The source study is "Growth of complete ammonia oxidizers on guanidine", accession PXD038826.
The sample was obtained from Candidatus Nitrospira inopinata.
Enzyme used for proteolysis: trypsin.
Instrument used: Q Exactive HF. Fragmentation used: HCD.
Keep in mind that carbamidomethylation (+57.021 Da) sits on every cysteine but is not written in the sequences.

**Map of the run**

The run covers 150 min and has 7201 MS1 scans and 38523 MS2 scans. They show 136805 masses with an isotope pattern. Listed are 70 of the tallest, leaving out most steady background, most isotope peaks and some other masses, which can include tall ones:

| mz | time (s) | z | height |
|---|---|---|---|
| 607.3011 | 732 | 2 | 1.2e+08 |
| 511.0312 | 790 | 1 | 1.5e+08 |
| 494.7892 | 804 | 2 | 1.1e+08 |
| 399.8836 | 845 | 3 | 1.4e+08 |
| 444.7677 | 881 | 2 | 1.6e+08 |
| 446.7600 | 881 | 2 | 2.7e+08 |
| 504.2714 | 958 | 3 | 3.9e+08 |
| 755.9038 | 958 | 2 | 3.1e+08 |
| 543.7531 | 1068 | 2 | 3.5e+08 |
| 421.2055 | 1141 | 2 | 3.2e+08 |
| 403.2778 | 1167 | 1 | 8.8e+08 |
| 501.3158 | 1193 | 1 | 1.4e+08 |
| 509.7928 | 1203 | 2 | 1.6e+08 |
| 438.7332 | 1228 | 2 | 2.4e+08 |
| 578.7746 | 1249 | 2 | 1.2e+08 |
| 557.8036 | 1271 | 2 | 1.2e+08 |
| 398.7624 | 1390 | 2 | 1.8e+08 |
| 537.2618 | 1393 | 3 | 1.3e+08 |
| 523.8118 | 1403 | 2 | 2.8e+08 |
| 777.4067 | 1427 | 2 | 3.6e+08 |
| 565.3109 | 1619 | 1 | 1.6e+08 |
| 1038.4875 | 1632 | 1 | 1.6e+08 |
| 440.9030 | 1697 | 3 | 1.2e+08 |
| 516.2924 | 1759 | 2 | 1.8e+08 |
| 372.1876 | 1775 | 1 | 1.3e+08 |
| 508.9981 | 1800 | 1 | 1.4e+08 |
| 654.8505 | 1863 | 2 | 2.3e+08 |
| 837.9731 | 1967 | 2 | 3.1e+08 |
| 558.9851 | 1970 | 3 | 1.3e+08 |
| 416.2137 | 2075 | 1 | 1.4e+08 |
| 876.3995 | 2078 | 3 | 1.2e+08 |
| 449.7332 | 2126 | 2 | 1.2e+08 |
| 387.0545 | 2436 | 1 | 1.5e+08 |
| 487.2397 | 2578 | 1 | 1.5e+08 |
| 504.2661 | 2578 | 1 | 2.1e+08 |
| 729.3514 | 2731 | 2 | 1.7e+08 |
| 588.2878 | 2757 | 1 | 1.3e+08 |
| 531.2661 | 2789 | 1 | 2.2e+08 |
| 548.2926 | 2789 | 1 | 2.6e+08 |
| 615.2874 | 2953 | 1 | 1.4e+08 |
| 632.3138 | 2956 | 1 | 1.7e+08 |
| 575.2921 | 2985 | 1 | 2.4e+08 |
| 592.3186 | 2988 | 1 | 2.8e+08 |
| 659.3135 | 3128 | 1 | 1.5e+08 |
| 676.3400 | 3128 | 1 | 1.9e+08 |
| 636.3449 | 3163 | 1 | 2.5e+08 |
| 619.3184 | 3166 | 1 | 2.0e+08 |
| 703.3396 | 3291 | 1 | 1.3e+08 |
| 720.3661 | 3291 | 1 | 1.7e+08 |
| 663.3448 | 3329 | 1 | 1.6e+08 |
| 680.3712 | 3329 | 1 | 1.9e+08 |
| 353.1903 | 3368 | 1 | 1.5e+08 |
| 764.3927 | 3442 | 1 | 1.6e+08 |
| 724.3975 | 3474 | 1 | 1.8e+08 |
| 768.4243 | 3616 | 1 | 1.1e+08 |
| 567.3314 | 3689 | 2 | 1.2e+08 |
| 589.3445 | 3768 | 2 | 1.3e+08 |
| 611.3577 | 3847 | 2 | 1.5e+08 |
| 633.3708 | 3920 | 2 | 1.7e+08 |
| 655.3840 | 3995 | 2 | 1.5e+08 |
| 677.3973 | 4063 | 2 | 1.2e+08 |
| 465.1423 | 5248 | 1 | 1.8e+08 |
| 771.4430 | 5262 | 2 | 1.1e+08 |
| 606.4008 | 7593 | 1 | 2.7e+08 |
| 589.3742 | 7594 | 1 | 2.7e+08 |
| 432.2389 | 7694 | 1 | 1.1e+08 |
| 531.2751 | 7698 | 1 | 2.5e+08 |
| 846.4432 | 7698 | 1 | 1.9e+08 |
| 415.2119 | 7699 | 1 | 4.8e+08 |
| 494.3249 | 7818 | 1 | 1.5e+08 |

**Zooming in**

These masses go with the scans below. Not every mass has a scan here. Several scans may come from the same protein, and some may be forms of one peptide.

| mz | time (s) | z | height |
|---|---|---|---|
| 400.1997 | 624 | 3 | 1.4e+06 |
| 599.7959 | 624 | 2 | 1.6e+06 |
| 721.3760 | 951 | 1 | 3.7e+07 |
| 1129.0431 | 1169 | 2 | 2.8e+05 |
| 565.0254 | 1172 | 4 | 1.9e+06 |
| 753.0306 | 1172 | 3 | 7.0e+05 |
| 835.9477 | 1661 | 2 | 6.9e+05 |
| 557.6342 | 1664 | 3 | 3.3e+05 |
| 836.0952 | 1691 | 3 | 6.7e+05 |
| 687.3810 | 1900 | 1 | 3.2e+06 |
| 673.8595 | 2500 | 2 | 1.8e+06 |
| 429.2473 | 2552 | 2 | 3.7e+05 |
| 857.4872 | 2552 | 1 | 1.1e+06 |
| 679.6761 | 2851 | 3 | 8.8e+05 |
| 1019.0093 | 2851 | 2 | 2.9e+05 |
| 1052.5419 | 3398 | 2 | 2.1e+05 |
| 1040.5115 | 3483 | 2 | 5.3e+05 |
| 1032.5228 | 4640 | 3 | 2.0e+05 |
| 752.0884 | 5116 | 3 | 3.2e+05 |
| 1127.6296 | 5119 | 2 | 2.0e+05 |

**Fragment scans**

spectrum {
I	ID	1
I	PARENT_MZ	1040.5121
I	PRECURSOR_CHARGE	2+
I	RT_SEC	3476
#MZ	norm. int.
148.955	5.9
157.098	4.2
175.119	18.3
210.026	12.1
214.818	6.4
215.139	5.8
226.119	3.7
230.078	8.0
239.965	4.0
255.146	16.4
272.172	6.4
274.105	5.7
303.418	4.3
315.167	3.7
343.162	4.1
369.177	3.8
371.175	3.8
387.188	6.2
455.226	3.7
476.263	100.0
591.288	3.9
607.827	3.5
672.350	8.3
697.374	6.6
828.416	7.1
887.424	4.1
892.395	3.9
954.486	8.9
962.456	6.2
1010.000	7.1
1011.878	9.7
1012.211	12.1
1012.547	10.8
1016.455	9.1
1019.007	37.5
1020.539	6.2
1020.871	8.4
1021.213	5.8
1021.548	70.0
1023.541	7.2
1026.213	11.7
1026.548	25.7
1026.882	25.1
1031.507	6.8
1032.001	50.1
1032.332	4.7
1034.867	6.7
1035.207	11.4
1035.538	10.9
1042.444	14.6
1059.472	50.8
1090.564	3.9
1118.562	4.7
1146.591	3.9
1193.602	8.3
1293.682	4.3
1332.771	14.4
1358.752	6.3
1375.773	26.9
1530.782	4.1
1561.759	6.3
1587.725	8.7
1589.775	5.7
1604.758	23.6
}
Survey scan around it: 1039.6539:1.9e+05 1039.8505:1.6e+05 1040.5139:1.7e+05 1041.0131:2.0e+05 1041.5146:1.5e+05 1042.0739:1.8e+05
Marked peaks: 476.26 = y4; 1021.55 = y9; 1059.47 = b10; 1032.00 = p-NH3^2; 1604.76 = b15; 175.12 = y1; 255.15 = y2-NH3; 1042.44 = b10-NH3; 1587.73 = b15-NH3; 1031.51 = p-H2O^2; 272.17 = y2; 215.14 = int. TL; 1118.56 = y10-NH3; 591.29 = y5
Interpretation: ETLAGSRE(+43.99)GNGFILDGFPR (25%) / E(+43.99)TLAGSREGNGFILDGFPR (10%) / anything else (65%)
Localization is not certain.
Source protein: Adenylate kinase (adk, A0A0S4KQT4, Candidatus Nitrospira), if the peptide is right

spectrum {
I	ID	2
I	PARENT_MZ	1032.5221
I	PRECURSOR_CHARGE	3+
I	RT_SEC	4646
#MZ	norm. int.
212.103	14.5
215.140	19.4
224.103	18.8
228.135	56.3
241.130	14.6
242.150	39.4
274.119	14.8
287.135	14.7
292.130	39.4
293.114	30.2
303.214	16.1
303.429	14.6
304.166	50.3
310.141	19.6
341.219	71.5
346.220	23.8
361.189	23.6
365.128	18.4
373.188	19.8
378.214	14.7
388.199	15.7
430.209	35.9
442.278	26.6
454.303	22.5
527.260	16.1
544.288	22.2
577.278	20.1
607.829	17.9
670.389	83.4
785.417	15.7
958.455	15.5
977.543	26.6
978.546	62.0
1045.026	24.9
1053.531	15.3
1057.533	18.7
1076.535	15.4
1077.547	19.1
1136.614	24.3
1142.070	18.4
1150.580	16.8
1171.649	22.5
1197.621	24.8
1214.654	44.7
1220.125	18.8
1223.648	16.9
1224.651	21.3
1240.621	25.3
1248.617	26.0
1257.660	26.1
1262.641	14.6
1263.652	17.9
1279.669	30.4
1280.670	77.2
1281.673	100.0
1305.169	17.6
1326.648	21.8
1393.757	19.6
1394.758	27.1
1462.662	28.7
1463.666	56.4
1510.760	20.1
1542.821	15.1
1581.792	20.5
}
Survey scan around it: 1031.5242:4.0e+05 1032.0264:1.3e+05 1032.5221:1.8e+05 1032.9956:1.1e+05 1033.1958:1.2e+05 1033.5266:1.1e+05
Marked peaks: 670.39 = y6; 304.17 = y2; 1248.62 = y23^2; 1326.65 = y11; 1510.76 = y13; 215.14 = b2; 1305.17 = y24^2; 785.42 = y7; 287.14 = y2-NH3
Interpretation: TLNSALNDMAAEAVLAAIFHQEN(+0.98)GPLVER (90%)
Source protein: histidine kinase (NITINOP_0351, A0A0S4KNI2, Candidatus Nitrospira)

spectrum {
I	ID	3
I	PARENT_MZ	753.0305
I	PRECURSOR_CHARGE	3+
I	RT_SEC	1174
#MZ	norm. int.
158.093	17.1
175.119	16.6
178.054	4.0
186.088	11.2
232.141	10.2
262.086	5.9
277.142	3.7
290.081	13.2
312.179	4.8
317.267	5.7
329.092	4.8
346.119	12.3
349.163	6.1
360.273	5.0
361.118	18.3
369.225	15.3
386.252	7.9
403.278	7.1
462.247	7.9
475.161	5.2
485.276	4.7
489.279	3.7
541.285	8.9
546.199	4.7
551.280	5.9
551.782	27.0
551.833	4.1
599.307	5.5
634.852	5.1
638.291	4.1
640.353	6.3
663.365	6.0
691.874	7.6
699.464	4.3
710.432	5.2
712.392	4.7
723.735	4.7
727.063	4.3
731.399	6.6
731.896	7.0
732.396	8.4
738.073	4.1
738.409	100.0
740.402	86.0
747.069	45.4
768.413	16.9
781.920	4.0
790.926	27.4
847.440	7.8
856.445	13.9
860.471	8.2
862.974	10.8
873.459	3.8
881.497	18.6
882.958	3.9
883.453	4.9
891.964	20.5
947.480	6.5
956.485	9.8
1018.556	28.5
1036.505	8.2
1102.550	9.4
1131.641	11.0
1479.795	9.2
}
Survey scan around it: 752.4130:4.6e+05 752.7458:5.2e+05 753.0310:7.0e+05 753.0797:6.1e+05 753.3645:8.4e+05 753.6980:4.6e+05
Marked peaks: 740.40 = y13^2; 1018.56 = y8; 790.93 = y14^2; 891.96 = y16^2; 881.50 = y7; 361.12 = int. ACE; 158.09 = a2; 768.41 = y6; 175.12 = y1; 856.45 = y15^2; 290.08 = int. CE; 346.12 = b3; 186.09 = b2; 1131.64 = y9; 956.49 = y17^2; 1479.80 = y13; 541.29 = y4; 732.40 = y13-H2O^2 iso2; 1036.51 = y18^2; 462.25 = int. PGGHL; 847.44 = y15-H2O^2; 691.87 = y12^2; 731.90 = y13-H2O^2 iso1; 731.40 = y13-H2O^2; 947.48 = y17-H2O^2; 640.35 = y5; 349.16 = int. PGGH; 663.37 = y11^2; 262.09 = int. CE-CO; 599.31 = int. PGGHLH; 475.16 = b4; 634.85 = y10^2; 883.45 = y16-NH3^2; 312.18 = y2; 329.09 = b3-NH3; 546.20 = b5; 781.92 = y14-H2O^2; 882.96 = y16-H2O^2
Interpretation: NACEAMTPGGHLHIQVTQHR (99%)
Source protein: histidine kinase (NITINOP_0351, A0A0S4KNI2, Candidatus Nitrospira)

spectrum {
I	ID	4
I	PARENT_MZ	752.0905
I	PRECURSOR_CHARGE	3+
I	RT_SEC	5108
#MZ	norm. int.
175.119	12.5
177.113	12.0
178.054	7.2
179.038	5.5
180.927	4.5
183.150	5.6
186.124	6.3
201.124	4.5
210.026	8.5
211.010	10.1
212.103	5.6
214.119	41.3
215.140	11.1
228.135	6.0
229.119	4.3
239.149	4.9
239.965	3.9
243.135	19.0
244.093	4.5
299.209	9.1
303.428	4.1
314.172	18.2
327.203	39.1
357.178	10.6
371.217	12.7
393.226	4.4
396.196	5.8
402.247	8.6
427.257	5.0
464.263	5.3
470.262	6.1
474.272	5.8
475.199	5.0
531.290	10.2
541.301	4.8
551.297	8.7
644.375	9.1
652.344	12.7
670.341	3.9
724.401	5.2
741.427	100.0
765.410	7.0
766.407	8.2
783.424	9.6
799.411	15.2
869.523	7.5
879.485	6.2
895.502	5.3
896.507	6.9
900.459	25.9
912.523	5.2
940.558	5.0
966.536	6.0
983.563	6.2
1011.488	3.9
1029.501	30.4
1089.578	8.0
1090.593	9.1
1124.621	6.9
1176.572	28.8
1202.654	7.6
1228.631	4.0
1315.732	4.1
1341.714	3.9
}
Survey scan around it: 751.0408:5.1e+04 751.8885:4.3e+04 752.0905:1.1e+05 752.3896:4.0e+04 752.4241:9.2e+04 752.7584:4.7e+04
Marked peaks: 741.43 = y6; 243.14 = b2; 314.17 = b3; 371.22 = y6^2; 175.12 = y1; 215.14 = a2; 357.18 = int. LNE; 531.29 = y4; 783.42 = b7; 644.38 = y5; 402.25 = y3; 766.41 = b7-NH3; 765.41 = b7-H2O; 896.51 = b8; 1124.62 = b10; 983.56 = y8; 879.49 = b8-NH3; 470.26 = int. ILNE; 966.54 = y8-NH3; 228.14 = int. LN; 895.50 = y7-NH3; 912.52 = y7; 724.40 = y6-NH3; 427.26 = b4; 244.09 = int. NE; 201.12 = int. LD-CO; 229.12 = int. LD; 1228.63 = y10-NH3; 1341.71 = y11-NH3
Interpretation: IEAILNEILDFAK(+43.01)PLELNR (90%)
Source protein: histidine kinase (NITINOP_0351, A0A0S4KNI2, Candidatus Nitrospira)

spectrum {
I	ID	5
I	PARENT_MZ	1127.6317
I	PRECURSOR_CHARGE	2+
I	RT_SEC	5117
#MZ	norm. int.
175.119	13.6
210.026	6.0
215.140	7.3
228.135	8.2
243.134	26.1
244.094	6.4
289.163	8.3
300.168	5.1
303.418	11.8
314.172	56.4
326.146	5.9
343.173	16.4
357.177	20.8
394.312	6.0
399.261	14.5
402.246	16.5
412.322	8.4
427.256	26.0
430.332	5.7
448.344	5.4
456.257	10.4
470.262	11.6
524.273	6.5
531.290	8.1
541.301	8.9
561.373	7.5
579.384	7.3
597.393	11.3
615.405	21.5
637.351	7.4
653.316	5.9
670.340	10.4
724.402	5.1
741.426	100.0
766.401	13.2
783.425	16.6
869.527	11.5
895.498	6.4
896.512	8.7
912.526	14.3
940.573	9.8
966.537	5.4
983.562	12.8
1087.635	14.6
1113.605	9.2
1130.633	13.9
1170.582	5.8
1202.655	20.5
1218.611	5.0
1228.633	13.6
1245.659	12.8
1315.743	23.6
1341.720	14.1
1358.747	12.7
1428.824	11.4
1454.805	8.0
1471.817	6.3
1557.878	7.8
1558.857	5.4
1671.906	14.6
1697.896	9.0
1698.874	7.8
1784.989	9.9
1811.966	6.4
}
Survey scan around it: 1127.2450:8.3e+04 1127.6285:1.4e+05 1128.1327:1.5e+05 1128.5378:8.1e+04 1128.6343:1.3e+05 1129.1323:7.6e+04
The same neutral mass and time as scan 4, whose b4, b7, b8, y3, y4, y6, y7 and y8 are here too. So this is probably the same peptide, although on its own this scan gives no match.
Marked peaks: -
Interpretation: no peptide assigned

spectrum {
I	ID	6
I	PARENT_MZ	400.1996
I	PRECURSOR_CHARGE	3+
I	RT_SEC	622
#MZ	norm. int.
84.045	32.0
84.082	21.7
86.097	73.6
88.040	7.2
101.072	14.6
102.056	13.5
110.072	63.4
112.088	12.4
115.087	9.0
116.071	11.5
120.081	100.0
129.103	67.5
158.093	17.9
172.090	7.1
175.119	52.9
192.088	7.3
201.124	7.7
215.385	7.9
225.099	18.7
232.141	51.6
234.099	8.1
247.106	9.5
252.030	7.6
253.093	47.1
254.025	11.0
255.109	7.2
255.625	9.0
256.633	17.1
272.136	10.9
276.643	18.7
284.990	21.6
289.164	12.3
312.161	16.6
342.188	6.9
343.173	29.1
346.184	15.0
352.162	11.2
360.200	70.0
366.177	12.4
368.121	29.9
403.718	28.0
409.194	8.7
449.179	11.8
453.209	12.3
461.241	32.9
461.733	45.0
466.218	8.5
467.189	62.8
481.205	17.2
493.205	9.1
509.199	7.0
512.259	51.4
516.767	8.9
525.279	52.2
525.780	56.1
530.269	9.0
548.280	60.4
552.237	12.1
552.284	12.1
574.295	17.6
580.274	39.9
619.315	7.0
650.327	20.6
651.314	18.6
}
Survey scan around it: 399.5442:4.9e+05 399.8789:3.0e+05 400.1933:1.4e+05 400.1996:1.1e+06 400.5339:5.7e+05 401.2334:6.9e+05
Marked peaks: 86.10 = imm. L/I; 360.20 = y3; 110.07 = imm. H; 467.19 = b4; 548.28 = y5; 175.12 = y1; 232.14 = y2; 580.27 = b5; 84.05 = imm. Q-NH3; 368.12 = int. DHD; 343.17 = y3-NH3; 651.31 = b6; 158.09 = y1-NH3; 481.21 = int. DHDL; 101.07 = imm. Q; 366.18 = int. HDL; 112.09 = imm. R-NH3; 449.18 = b4-H2O; 352.16 = b3; 530.27 = y5-H2O; 234.10 = b4^2; 88.04 = imm. D; 172.09 = y3-NH3^2; 619.32 = y6; 342.19 = y3-H2O
Interpretation: VDHDLASTQGR (99%)
Source protein: histidine kinase (NITINOP_0351, A0A0S4KNI2, Candidatus Nitrospira)

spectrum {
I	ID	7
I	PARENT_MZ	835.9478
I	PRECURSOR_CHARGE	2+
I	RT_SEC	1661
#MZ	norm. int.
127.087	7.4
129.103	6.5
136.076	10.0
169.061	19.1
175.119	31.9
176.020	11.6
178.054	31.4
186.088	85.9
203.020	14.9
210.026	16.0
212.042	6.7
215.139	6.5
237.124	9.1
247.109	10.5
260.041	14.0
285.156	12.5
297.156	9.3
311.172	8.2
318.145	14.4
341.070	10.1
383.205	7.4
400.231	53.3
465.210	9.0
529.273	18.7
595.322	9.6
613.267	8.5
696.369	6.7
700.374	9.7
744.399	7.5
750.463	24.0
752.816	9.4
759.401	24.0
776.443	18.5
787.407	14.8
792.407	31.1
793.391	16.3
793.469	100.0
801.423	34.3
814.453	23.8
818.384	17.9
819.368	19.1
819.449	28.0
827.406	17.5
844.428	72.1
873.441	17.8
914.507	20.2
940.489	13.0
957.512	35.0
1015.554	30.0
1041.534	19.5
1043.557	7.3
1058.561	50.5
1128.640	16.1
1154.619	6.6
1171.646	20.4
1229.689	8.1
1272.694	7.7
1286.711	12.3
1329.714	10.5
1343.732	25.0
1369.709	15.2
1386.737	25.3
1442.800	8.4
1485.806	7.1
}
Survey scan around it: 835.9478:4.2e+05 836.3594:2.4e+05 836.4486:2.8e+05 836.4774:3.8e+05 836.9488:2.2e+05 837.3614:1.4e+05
Marked peaks: 186.09 = b2; 844.43 = y7; 400.23 = y3; 1058.56 = y9; 957.51 = y8; 175.12 = y1; 1386.74 = y13; 1171.65 = y10; 1041.53 = y9-NH3; 169.06 = b2-NH3; 529.27 = y4; 827.41 = y7-NH3; 1369.71 = y13-NH3; 787.41 = y6; 940.49 = y8-NH3; 285.16 = b3; 1329.71 = y12; 700.37 = y5; 595.32 = b7-H2O; 1272.69 = y11; 383.21 = y3-NH3; 1485.81 = y14; 696.37 = b8-H2O; 1154.62 = y10-NH3; 215.14 = int. TL
Interpretation: GQVGGTLTLGSK(+43.01)EPQR (90%)
Source protein: histidine kinase (NITINOP_0351, A0A0S4KNI2, Candidatus Nitrospira)

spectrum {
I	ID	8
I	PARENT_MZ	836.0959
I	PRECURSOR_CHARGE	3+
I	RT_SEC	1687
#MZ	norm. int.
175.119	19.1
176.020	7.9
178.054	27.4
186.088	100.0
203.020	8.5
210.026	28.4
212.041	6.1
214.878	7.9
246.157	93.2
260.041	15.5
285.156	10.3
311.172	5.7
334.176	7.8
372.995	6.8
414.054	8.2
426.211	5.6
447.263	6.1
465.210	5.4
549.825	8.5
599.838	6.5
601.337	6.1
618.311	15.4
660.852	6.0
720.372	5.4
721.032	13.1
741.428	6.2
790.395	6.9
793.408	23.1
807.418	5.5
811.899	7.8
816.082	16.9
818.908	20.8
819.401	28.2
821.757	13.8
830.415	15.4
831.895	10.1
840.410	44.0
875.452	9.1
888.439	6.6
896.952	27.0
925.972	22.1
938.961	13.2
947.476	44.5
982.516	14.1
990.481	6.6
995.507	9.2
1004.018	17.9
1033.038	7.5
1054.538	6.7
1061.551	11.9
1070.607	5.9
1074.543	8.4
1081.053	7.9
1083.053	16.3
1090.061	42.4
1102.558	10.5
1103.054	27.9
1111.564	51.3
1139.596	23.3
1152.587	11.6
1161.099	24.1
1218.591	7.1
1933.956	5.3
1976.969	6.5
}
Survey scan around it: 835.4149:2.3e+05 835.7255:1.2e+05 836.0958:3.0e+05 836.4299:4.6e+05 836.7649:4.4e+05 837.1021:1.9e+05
Against scan 7, this peptide measures about 835.38 Da heavier. Shared peaks include that scan's b2, b3 and y1.
Marked peaks: 186.09 = b2; 246.16 = y2; 1111.56 = y20^2; 947.48 = y16^2; 840.41 = y14^2; 1103.05 = y20-NH3^2; 896.95 = y15^2; 1161.10 = y21^2; 175.12 = y1; 1004.02 = y17^2; 1083.05 = y19^2; 618.31 = y10^2; 830.42 = p-NH3^3; 938.96 = y16-NH3^2; 1152.59 = y21-NH3^2; 1102.56 = y20-H2O^2; 285.16 = b3; 831.90 = y14-NH3^2; 995.51 = y17-NH3^2; 1074.54 = y19-NH3^2; 811.90 = y13^2; 1218.59 = y10-NH3; 1054.54 = y18^2; 888.44 = y15-NH3^2
Interpretation: GQVGGTLTLGSK(+43.01)EPQRYQTTDAR (85%) / anything else (15%)
Source protein: histidine kinase (NITINOP_0351, A0A0S4KNI2, Candidatus Nitrospira)

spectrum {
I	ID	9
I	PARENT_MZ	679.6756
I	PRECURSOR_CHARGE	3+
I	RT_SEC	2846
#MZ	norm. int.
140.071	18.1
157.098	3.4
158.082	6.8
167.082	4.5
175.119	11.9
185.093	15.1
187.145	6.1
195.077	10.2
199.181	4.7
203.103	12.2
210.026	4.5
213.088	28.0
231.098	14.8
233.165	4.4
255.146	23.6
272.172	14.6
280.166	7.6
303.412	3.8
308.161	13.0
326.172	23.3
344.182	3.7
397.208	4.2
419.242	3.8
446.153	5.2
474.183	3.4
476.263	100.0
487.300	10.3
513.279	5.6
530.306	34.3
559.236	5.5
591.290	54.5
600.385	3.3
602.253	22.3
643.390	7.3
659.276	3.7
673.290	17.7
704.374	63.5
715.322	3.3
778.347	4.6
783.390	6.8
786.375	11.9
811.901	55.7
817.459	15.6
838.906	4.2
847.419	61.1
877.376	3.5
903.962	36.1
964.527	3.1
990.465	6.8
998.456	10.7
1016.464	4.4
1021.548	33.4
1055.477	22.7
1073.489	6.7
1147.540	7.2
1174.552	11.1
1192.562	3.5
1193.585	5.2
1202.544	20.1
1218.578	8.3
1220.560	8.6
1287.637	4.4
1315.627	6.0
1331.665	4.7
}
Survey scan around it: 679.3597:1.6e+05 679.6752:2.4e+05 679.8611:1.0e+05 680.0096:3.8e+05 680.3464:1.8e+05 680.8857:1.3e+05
Marked peaks: 476.26 = y4; 704.37 = y6; 847.42 = y16^2; 811.90 = y15^2; 591.29 = y5; 903.96 = y17^2; 1021.55 = y9; 213.09 = b2-H2O; 255.15 = y2-NH3; 326.17 = b3-H2O; 1055.48 = b11-H2O; 1202.54 = b12-H2O; 817.46 = y7; 231.10 = b2; 272.17 = y2; 203.10 = a2; 175.12 = y1; 998.46 = b10-H2O; 1220.56 = b12; 783.39 = y14^2; 1073.49 = b11; 1315.63 = b13-H2O; 1016.46 = b10; 838.91 = y16-NH3^2; 397.21 = b4-H2O; 419.24 = y3; 344.18 = b3; 1192.56 = a12; 964.53 = y8
Interpretation: ETLAGSREGN(+0.98)GFILDGFPR (98%)
Source protein: Adenylate kinase (adk, A0A0S4KQT4, Candidatus Nitrospira)

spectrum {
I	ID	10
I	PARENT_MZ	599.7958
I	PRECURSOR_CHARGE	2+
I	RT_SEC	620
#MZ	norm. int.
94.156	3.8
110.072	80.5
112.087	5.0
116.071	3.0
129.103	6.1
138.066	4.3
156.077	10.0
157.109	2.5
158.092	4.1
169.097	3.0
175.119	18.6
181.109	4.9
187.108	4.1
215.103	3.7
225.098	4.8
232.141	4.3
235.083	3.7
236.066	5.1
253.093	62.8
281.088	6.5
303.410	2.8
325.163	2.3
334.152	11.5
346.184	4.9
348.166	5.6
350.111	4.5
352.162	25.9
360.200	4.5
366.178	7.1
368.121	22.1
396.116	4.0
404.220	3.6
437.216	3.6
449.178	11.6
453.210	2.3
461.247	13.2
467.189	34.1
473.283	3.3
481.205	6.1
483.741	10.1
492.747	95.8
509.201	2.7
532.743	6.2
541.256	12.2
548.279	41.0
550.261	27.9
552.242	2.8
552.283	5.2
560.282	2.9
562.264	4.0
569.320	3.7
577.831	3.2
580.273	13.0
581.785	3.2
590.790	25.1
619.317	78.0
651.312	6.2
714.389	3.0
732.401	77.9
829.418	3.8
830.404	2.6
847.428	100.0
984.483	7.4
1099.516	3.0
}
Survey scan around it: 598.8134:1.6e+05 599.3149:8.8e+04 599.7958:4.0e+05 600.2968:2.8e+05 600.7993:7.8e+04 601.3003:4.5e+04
Same neutral mass as scan 6, at another charge and at about the same time. The peaks in common include that scan's b4, b5, b6, y1, y2, y3, y5 and y6.
Marked peaks: 847.43 = y8; 492.75 = y9^2; 110.07 = imm. H; 619.32 = y6; 732.40 = y7; 253.09 = int. DH; 548.28 = y5; 467.19 = b4; 550.26 = y10^2; 352.16 = b3; 590.79 = p-H2O^2; 368.12 = int. DHD; 175.12 = y1; 461.25 = y4; 580.27 = b5; 541.26 = y10-H2O^2; 449.18 = b4-H2O; 334.15 = b3-H2O; 483.74 = y9-H2O^2; 984.48 = y9; 366.18 = int. HDL; 651.31 = b6; 481.21 = int. DHDL; 112.09 = imm. R-NH3; 225.10 = int. DH-CO; 360.20 = y3; 232.14 = y2; 158.09 = y1-NH3; 187.11 = a2; 562.26 = b5-H2O; 829.42 = y8-H2O; 215.10 = b2; 437.22 = int. HDLA; 714.39 = y7-H2O; 1099.52 = y10; 830.40 = y8-NH3; 157.11 = y1-H2O
Interpretation: VDHDLASTQGR (99%)
Source protein: histidine kinase (NITINOP_0351, A0A0S4KNI2, Candidatus Nitrospira)

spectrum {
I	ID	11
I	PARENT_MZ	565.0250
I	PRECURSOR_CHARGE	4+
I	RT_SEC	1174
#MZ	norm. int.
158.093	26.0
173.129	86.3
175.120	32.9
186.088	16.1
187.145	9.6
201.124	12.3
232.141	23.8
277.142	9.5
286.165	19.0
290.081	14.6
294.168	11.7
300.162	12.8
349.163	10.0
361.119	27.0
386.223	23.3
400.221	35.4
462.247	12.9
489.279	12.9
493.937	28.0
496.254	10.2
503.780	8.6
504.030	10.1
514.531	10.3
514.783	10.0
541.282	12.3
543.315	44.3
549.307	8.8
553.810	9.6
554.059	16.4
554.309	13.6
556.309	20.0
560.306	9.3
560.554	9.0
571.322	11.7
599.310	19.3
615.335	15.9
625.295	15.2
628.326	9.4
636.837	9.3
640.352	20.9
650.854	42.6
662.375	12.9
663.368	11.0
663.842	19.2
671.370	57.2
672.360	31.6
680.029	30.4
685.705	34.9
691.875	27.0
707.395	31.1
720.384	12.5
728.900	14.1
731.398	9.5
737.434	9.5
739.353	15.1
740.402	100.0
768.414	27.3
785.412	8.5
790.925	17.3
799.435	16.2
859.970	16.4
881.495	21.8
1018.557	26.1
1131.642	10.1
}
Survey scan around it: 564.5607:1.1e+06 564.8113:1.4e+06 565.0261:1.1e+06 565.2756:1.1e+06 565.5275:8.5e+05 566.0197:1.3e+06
Same neutral mass as scan 3, at another charge and at about the same time. The peaks in common include that scan's y6, y7, y8, y9, y11^2, y12^2, y13^2 and y14^2.
Marked peaks: 740.40 = y13^2; 175.12 = y1; 493.94 = y13^3; 768.41 = y6; 361.12 = int. ACE; 691.88 = y12^2; 1018.56 = y8; 158.09 = a2; 881.50 = y7; 640.35 = y5; 599.31 = int. PGGHLH; 790.93 = y14^2; 186.09 = b2; 462.25 = int. PGGHL; 541.28 = y4; 294.17 = y2-H2O; 663.37 = y11^2; 1131.64 = y9; 349.16 = int. PGGH; 731.40 = y13-H2O^2
Interpretation: NACEAMTPGGHLHIQVTQHR (99%)
Source protein: histidine kinase (NITINOP_0351, A0A0S4KNI2, Candidatus Nitrospira)

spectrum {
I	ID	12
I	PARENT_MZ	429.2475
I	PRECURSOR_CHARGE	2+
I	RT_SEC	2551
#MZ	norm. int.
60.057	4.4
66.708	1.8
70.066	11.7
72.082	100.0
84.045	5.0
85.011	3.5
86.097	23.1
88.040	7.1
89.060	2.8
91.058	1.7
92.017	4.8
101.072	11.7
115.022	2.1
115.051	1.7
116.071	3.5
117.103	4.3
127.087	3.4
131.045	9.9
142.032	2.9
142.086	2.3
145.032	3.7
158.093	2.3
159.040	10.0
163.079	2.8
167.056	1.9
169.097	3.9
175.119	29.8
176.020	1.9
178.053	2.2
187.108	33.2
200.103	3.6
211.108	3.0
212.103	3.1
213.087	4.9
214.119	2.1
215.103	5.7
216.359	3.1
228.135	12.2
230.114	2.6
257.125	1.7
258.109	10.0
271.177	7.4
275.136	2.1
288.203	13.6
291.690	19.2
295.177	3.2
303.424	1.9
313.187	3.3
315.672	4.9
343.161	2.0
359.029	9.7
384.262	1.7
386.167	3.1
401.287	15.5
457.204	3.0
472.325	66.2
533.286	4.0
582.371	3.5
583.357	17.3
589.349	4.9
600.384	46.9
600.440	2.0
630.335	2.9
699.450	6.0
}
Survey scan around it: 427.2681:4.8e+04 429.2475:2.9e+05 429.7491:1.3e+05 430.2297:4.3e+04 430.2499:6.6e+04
Marked peaks: 72.08 = imm. V; 472.33 = y4; 600.38 = y5; 175.12 = y1; 86.10 = imm. L/I; 583.36 = y5-NH3; 401.29 = y3; 288.20 = y2; 228.14 = int. VQ; 101.07 = imm. Q; 258.11 = b2; 159.04 = b1; 131.05 = a1; 271.18 = y2-NH3; 88.04 = imm. D; 699.45 = y6; 84.05 = imm. Q-NH3; 200.10 = int. QA; 313.19 = int. QAI; 386.17 = b3; 457.20 = b4; 230.11 = a2; 158.09 = y1-NH3; 384.26 = y3-NH3
Interpretation: (+43.01)-DVQAILR (90%)
Source protein: histidine kinase (NITINOP_0351, A0A0S4KNI2, Candidatus Nitrospira)

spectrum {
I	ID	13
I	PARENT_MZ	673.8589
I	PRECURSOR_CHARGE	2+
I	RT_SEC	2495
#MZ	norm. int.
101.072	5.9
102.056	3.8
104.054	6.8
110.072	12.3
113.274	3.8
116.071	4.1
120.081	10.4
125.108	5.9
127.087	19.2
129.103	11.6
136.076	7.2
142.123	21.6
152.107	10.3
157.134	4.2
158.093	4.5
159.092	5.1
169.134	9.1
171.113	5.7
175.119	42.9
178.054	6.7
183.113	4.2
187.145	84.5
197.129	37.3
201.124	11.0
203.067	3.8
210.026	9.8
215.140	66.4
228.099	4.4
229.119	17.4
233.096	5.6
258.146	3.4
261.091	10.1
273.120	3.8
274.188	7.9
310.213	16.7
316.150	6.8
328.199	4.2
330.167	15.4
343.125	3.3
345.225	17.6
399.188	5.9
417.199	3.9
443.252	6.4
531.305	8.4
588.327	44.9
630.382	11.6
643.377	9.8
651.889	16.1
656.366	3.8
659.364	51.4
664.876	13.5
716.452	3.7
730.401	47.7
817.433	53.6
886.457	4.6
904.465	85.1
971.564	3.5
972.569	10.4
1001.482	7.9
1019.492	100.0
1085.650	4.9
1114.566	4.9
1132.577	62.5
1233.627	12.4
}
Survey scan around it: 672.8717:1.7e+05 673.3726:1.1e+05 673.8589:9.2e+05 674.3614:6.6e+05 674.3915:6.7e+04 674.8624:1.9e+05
Marked peaks: 1019.49 = y10; 904.47 = y9; 187.15 = a2; 215.14 = b2; 1132.58 = y11; 817.43 = y8; 659.36 = y6; 730.40 = y7; 588.33 = y5; 175.12 = y1; 197.13 = b2-H2O; 345.23 = y3; 229.12 = int. LD; 310.21 = b3-H2O; 330.17 = int. TLD; 1233.63 = y12; 201.12 = int. LD-CO; 531.31 = y4; 274.19 = y2; 1001.48 = y10-H2O; 316.15 = int. LDS; 443.25 = b4; 171.11 = int. AV; 159.09 = imm. W; 1114.57 = y11-H2O; 886.46 = y9-H2O; 158.09 = y1-NH3; 328.20 = y3-NH3; 417.20 = int. TLDS; 203.07 = int. DS
Interpretation: LTLDSSAAGWAVR (99%)
Source protein: histidine kinase (NITINOP_0351, A0A0S4KNI2, Candidatus Nitrospira)

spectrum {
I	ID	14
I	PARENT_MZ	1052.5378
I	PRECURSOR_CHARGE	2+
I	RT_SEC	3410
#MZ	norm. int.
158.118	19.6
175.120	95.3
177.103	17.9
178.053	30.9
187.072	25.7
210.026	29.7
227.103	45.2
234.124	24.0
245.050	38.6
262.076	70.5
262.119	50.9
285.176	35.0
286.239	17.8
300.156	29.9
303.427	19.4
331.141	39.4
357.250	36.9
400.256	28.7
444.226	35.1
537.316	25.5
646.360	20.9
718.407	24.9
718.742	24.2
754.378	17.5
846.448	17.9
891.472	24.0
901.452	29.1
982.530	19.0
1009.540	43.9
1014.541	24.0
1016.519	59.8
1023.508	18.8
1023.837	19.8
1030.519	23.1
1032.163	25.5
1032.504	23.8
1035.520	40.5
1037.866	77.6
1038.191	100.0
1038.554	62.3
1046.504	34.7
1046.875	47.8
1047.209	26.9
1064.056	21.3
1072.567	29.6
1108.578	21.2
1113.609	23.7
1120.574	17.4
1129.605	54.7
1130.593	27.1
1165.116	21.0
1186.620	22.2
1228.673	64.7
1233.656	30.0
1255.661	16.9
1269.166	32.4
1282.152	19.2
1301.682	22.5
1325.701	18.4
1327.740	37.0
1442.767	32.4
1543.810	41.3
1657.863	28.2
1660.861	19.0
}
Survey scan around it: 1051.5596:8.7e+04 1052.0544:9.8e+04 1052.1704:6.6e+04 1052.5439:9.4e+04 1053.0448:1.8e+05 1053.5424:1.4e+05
Marked peaks: 1228.67 = y11; 1016.52 = y9; 1129.61 = y10; 227.10 = y2-H2O; 1543.81 = y14; 1327.74 = y12; 1442.77 = y13; 300.16 = b3; 1657.86 = y15; 187.07 = b2; 1301.68 = b12; 1660.86 = b15
Interpretation: EGLFNTDVVLGRPYVAQEP (90%)
Source protein: histidine kinase (NITINOP_0351, A0A0S4KNI2, Candidatus Nitrospira)

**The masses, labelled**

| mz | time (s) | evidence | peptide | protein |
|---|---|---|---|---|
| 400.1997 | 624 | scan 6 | VDHDLASTQGR | histidine kinase (A0A0S4KNI2) |
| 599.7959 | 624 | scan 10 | VDHDLASTQGR | histidine kinase (A0A0S4KNI2) |
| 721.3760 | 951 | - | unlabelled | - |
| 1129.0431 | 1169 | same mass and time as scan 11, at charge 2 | NACEAMTPGGHLHIQVTQHR | histidine kinase (A0A0S4KNI2) |
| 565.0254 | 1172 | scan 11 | NACEAMTPGGHLHIQVTQHR | histidine kinase (A0A0S4KNI2) |
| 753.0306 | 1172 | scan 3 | NACEAMTPGGHLHIQVTQHR | histidine kinase (A0A0S4KNI2) |
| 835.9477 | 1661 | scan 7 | GQVGGTLTLGSK(+43.01)EPQR | histidine kinase (A0A0S4KNI2) |
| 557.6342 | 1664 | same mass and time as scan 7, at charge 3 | GQVGGTLTLGSK(+43.01)EPQR | histidine kinase (A0A0S4KNI2) |
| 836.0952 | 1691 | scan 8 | GQVGGTLTLGSK(+43.01)EPQRYQTTDAR | histidine kinase (A0A0S4KNI2) |
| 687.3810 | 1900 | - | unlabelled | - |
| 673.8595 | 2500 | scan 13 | LTLDSSAAGWAVR | histidine kinase (A0A0S4KNI2) |
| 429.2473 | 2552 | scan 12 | (+43.01)-DVQAILR | histidine kinase (A0A0S4KNI2) |
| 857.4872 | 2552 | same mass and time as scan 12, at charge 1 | (+43.01)-DVQAILR | histidine kinase (A0A0S4KNI2) |
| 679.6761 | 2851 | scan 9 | ETLAGSREGN(+0.98)GFILDGFPR | adk |
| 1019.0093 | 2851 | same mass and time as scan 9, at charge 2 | ETLAGSREGN(+0.98)GFILDGFPR | adk |
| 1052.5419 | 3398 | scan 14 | EGLFNTDVVLGRPYVAQEP | histidine kinase (A0A0S4KNI2) |
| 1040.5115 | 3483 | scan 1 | ETLAGSRE(+43.99)GNGFILDGFPR (only a guess) | adk, if the peptide is right |
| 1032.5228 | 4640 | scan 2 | TLNSALNDMAAEAVLAAIFHQEN(+0.98)GPLVER | histidine kinase (A0A0S4KNI2) |
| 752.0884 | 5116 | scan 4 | IEAILNEILDFAK(+43.01)PLELNR | histidine kinase (A0A0S4KNI2) |
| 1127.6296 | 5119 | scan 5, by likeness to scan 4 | IEAILNEILDFAK(+43.01)PLELNR | histidine kinase (A0A0S4KNI2) |

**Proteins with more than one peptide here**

- Scans 2, 3, 4, 6, 7, 8, 10, 11, 12, 13 and 14: 9 peptides of histidine kinase (NITINOP_0351, A0A0S4KNI2, Candidatus Nitrospira). These scans cover residues 19-47, 56-62, 144-162, 242-254, 260-270, 294-316, 417-435 and 490-509 of its 607 residues.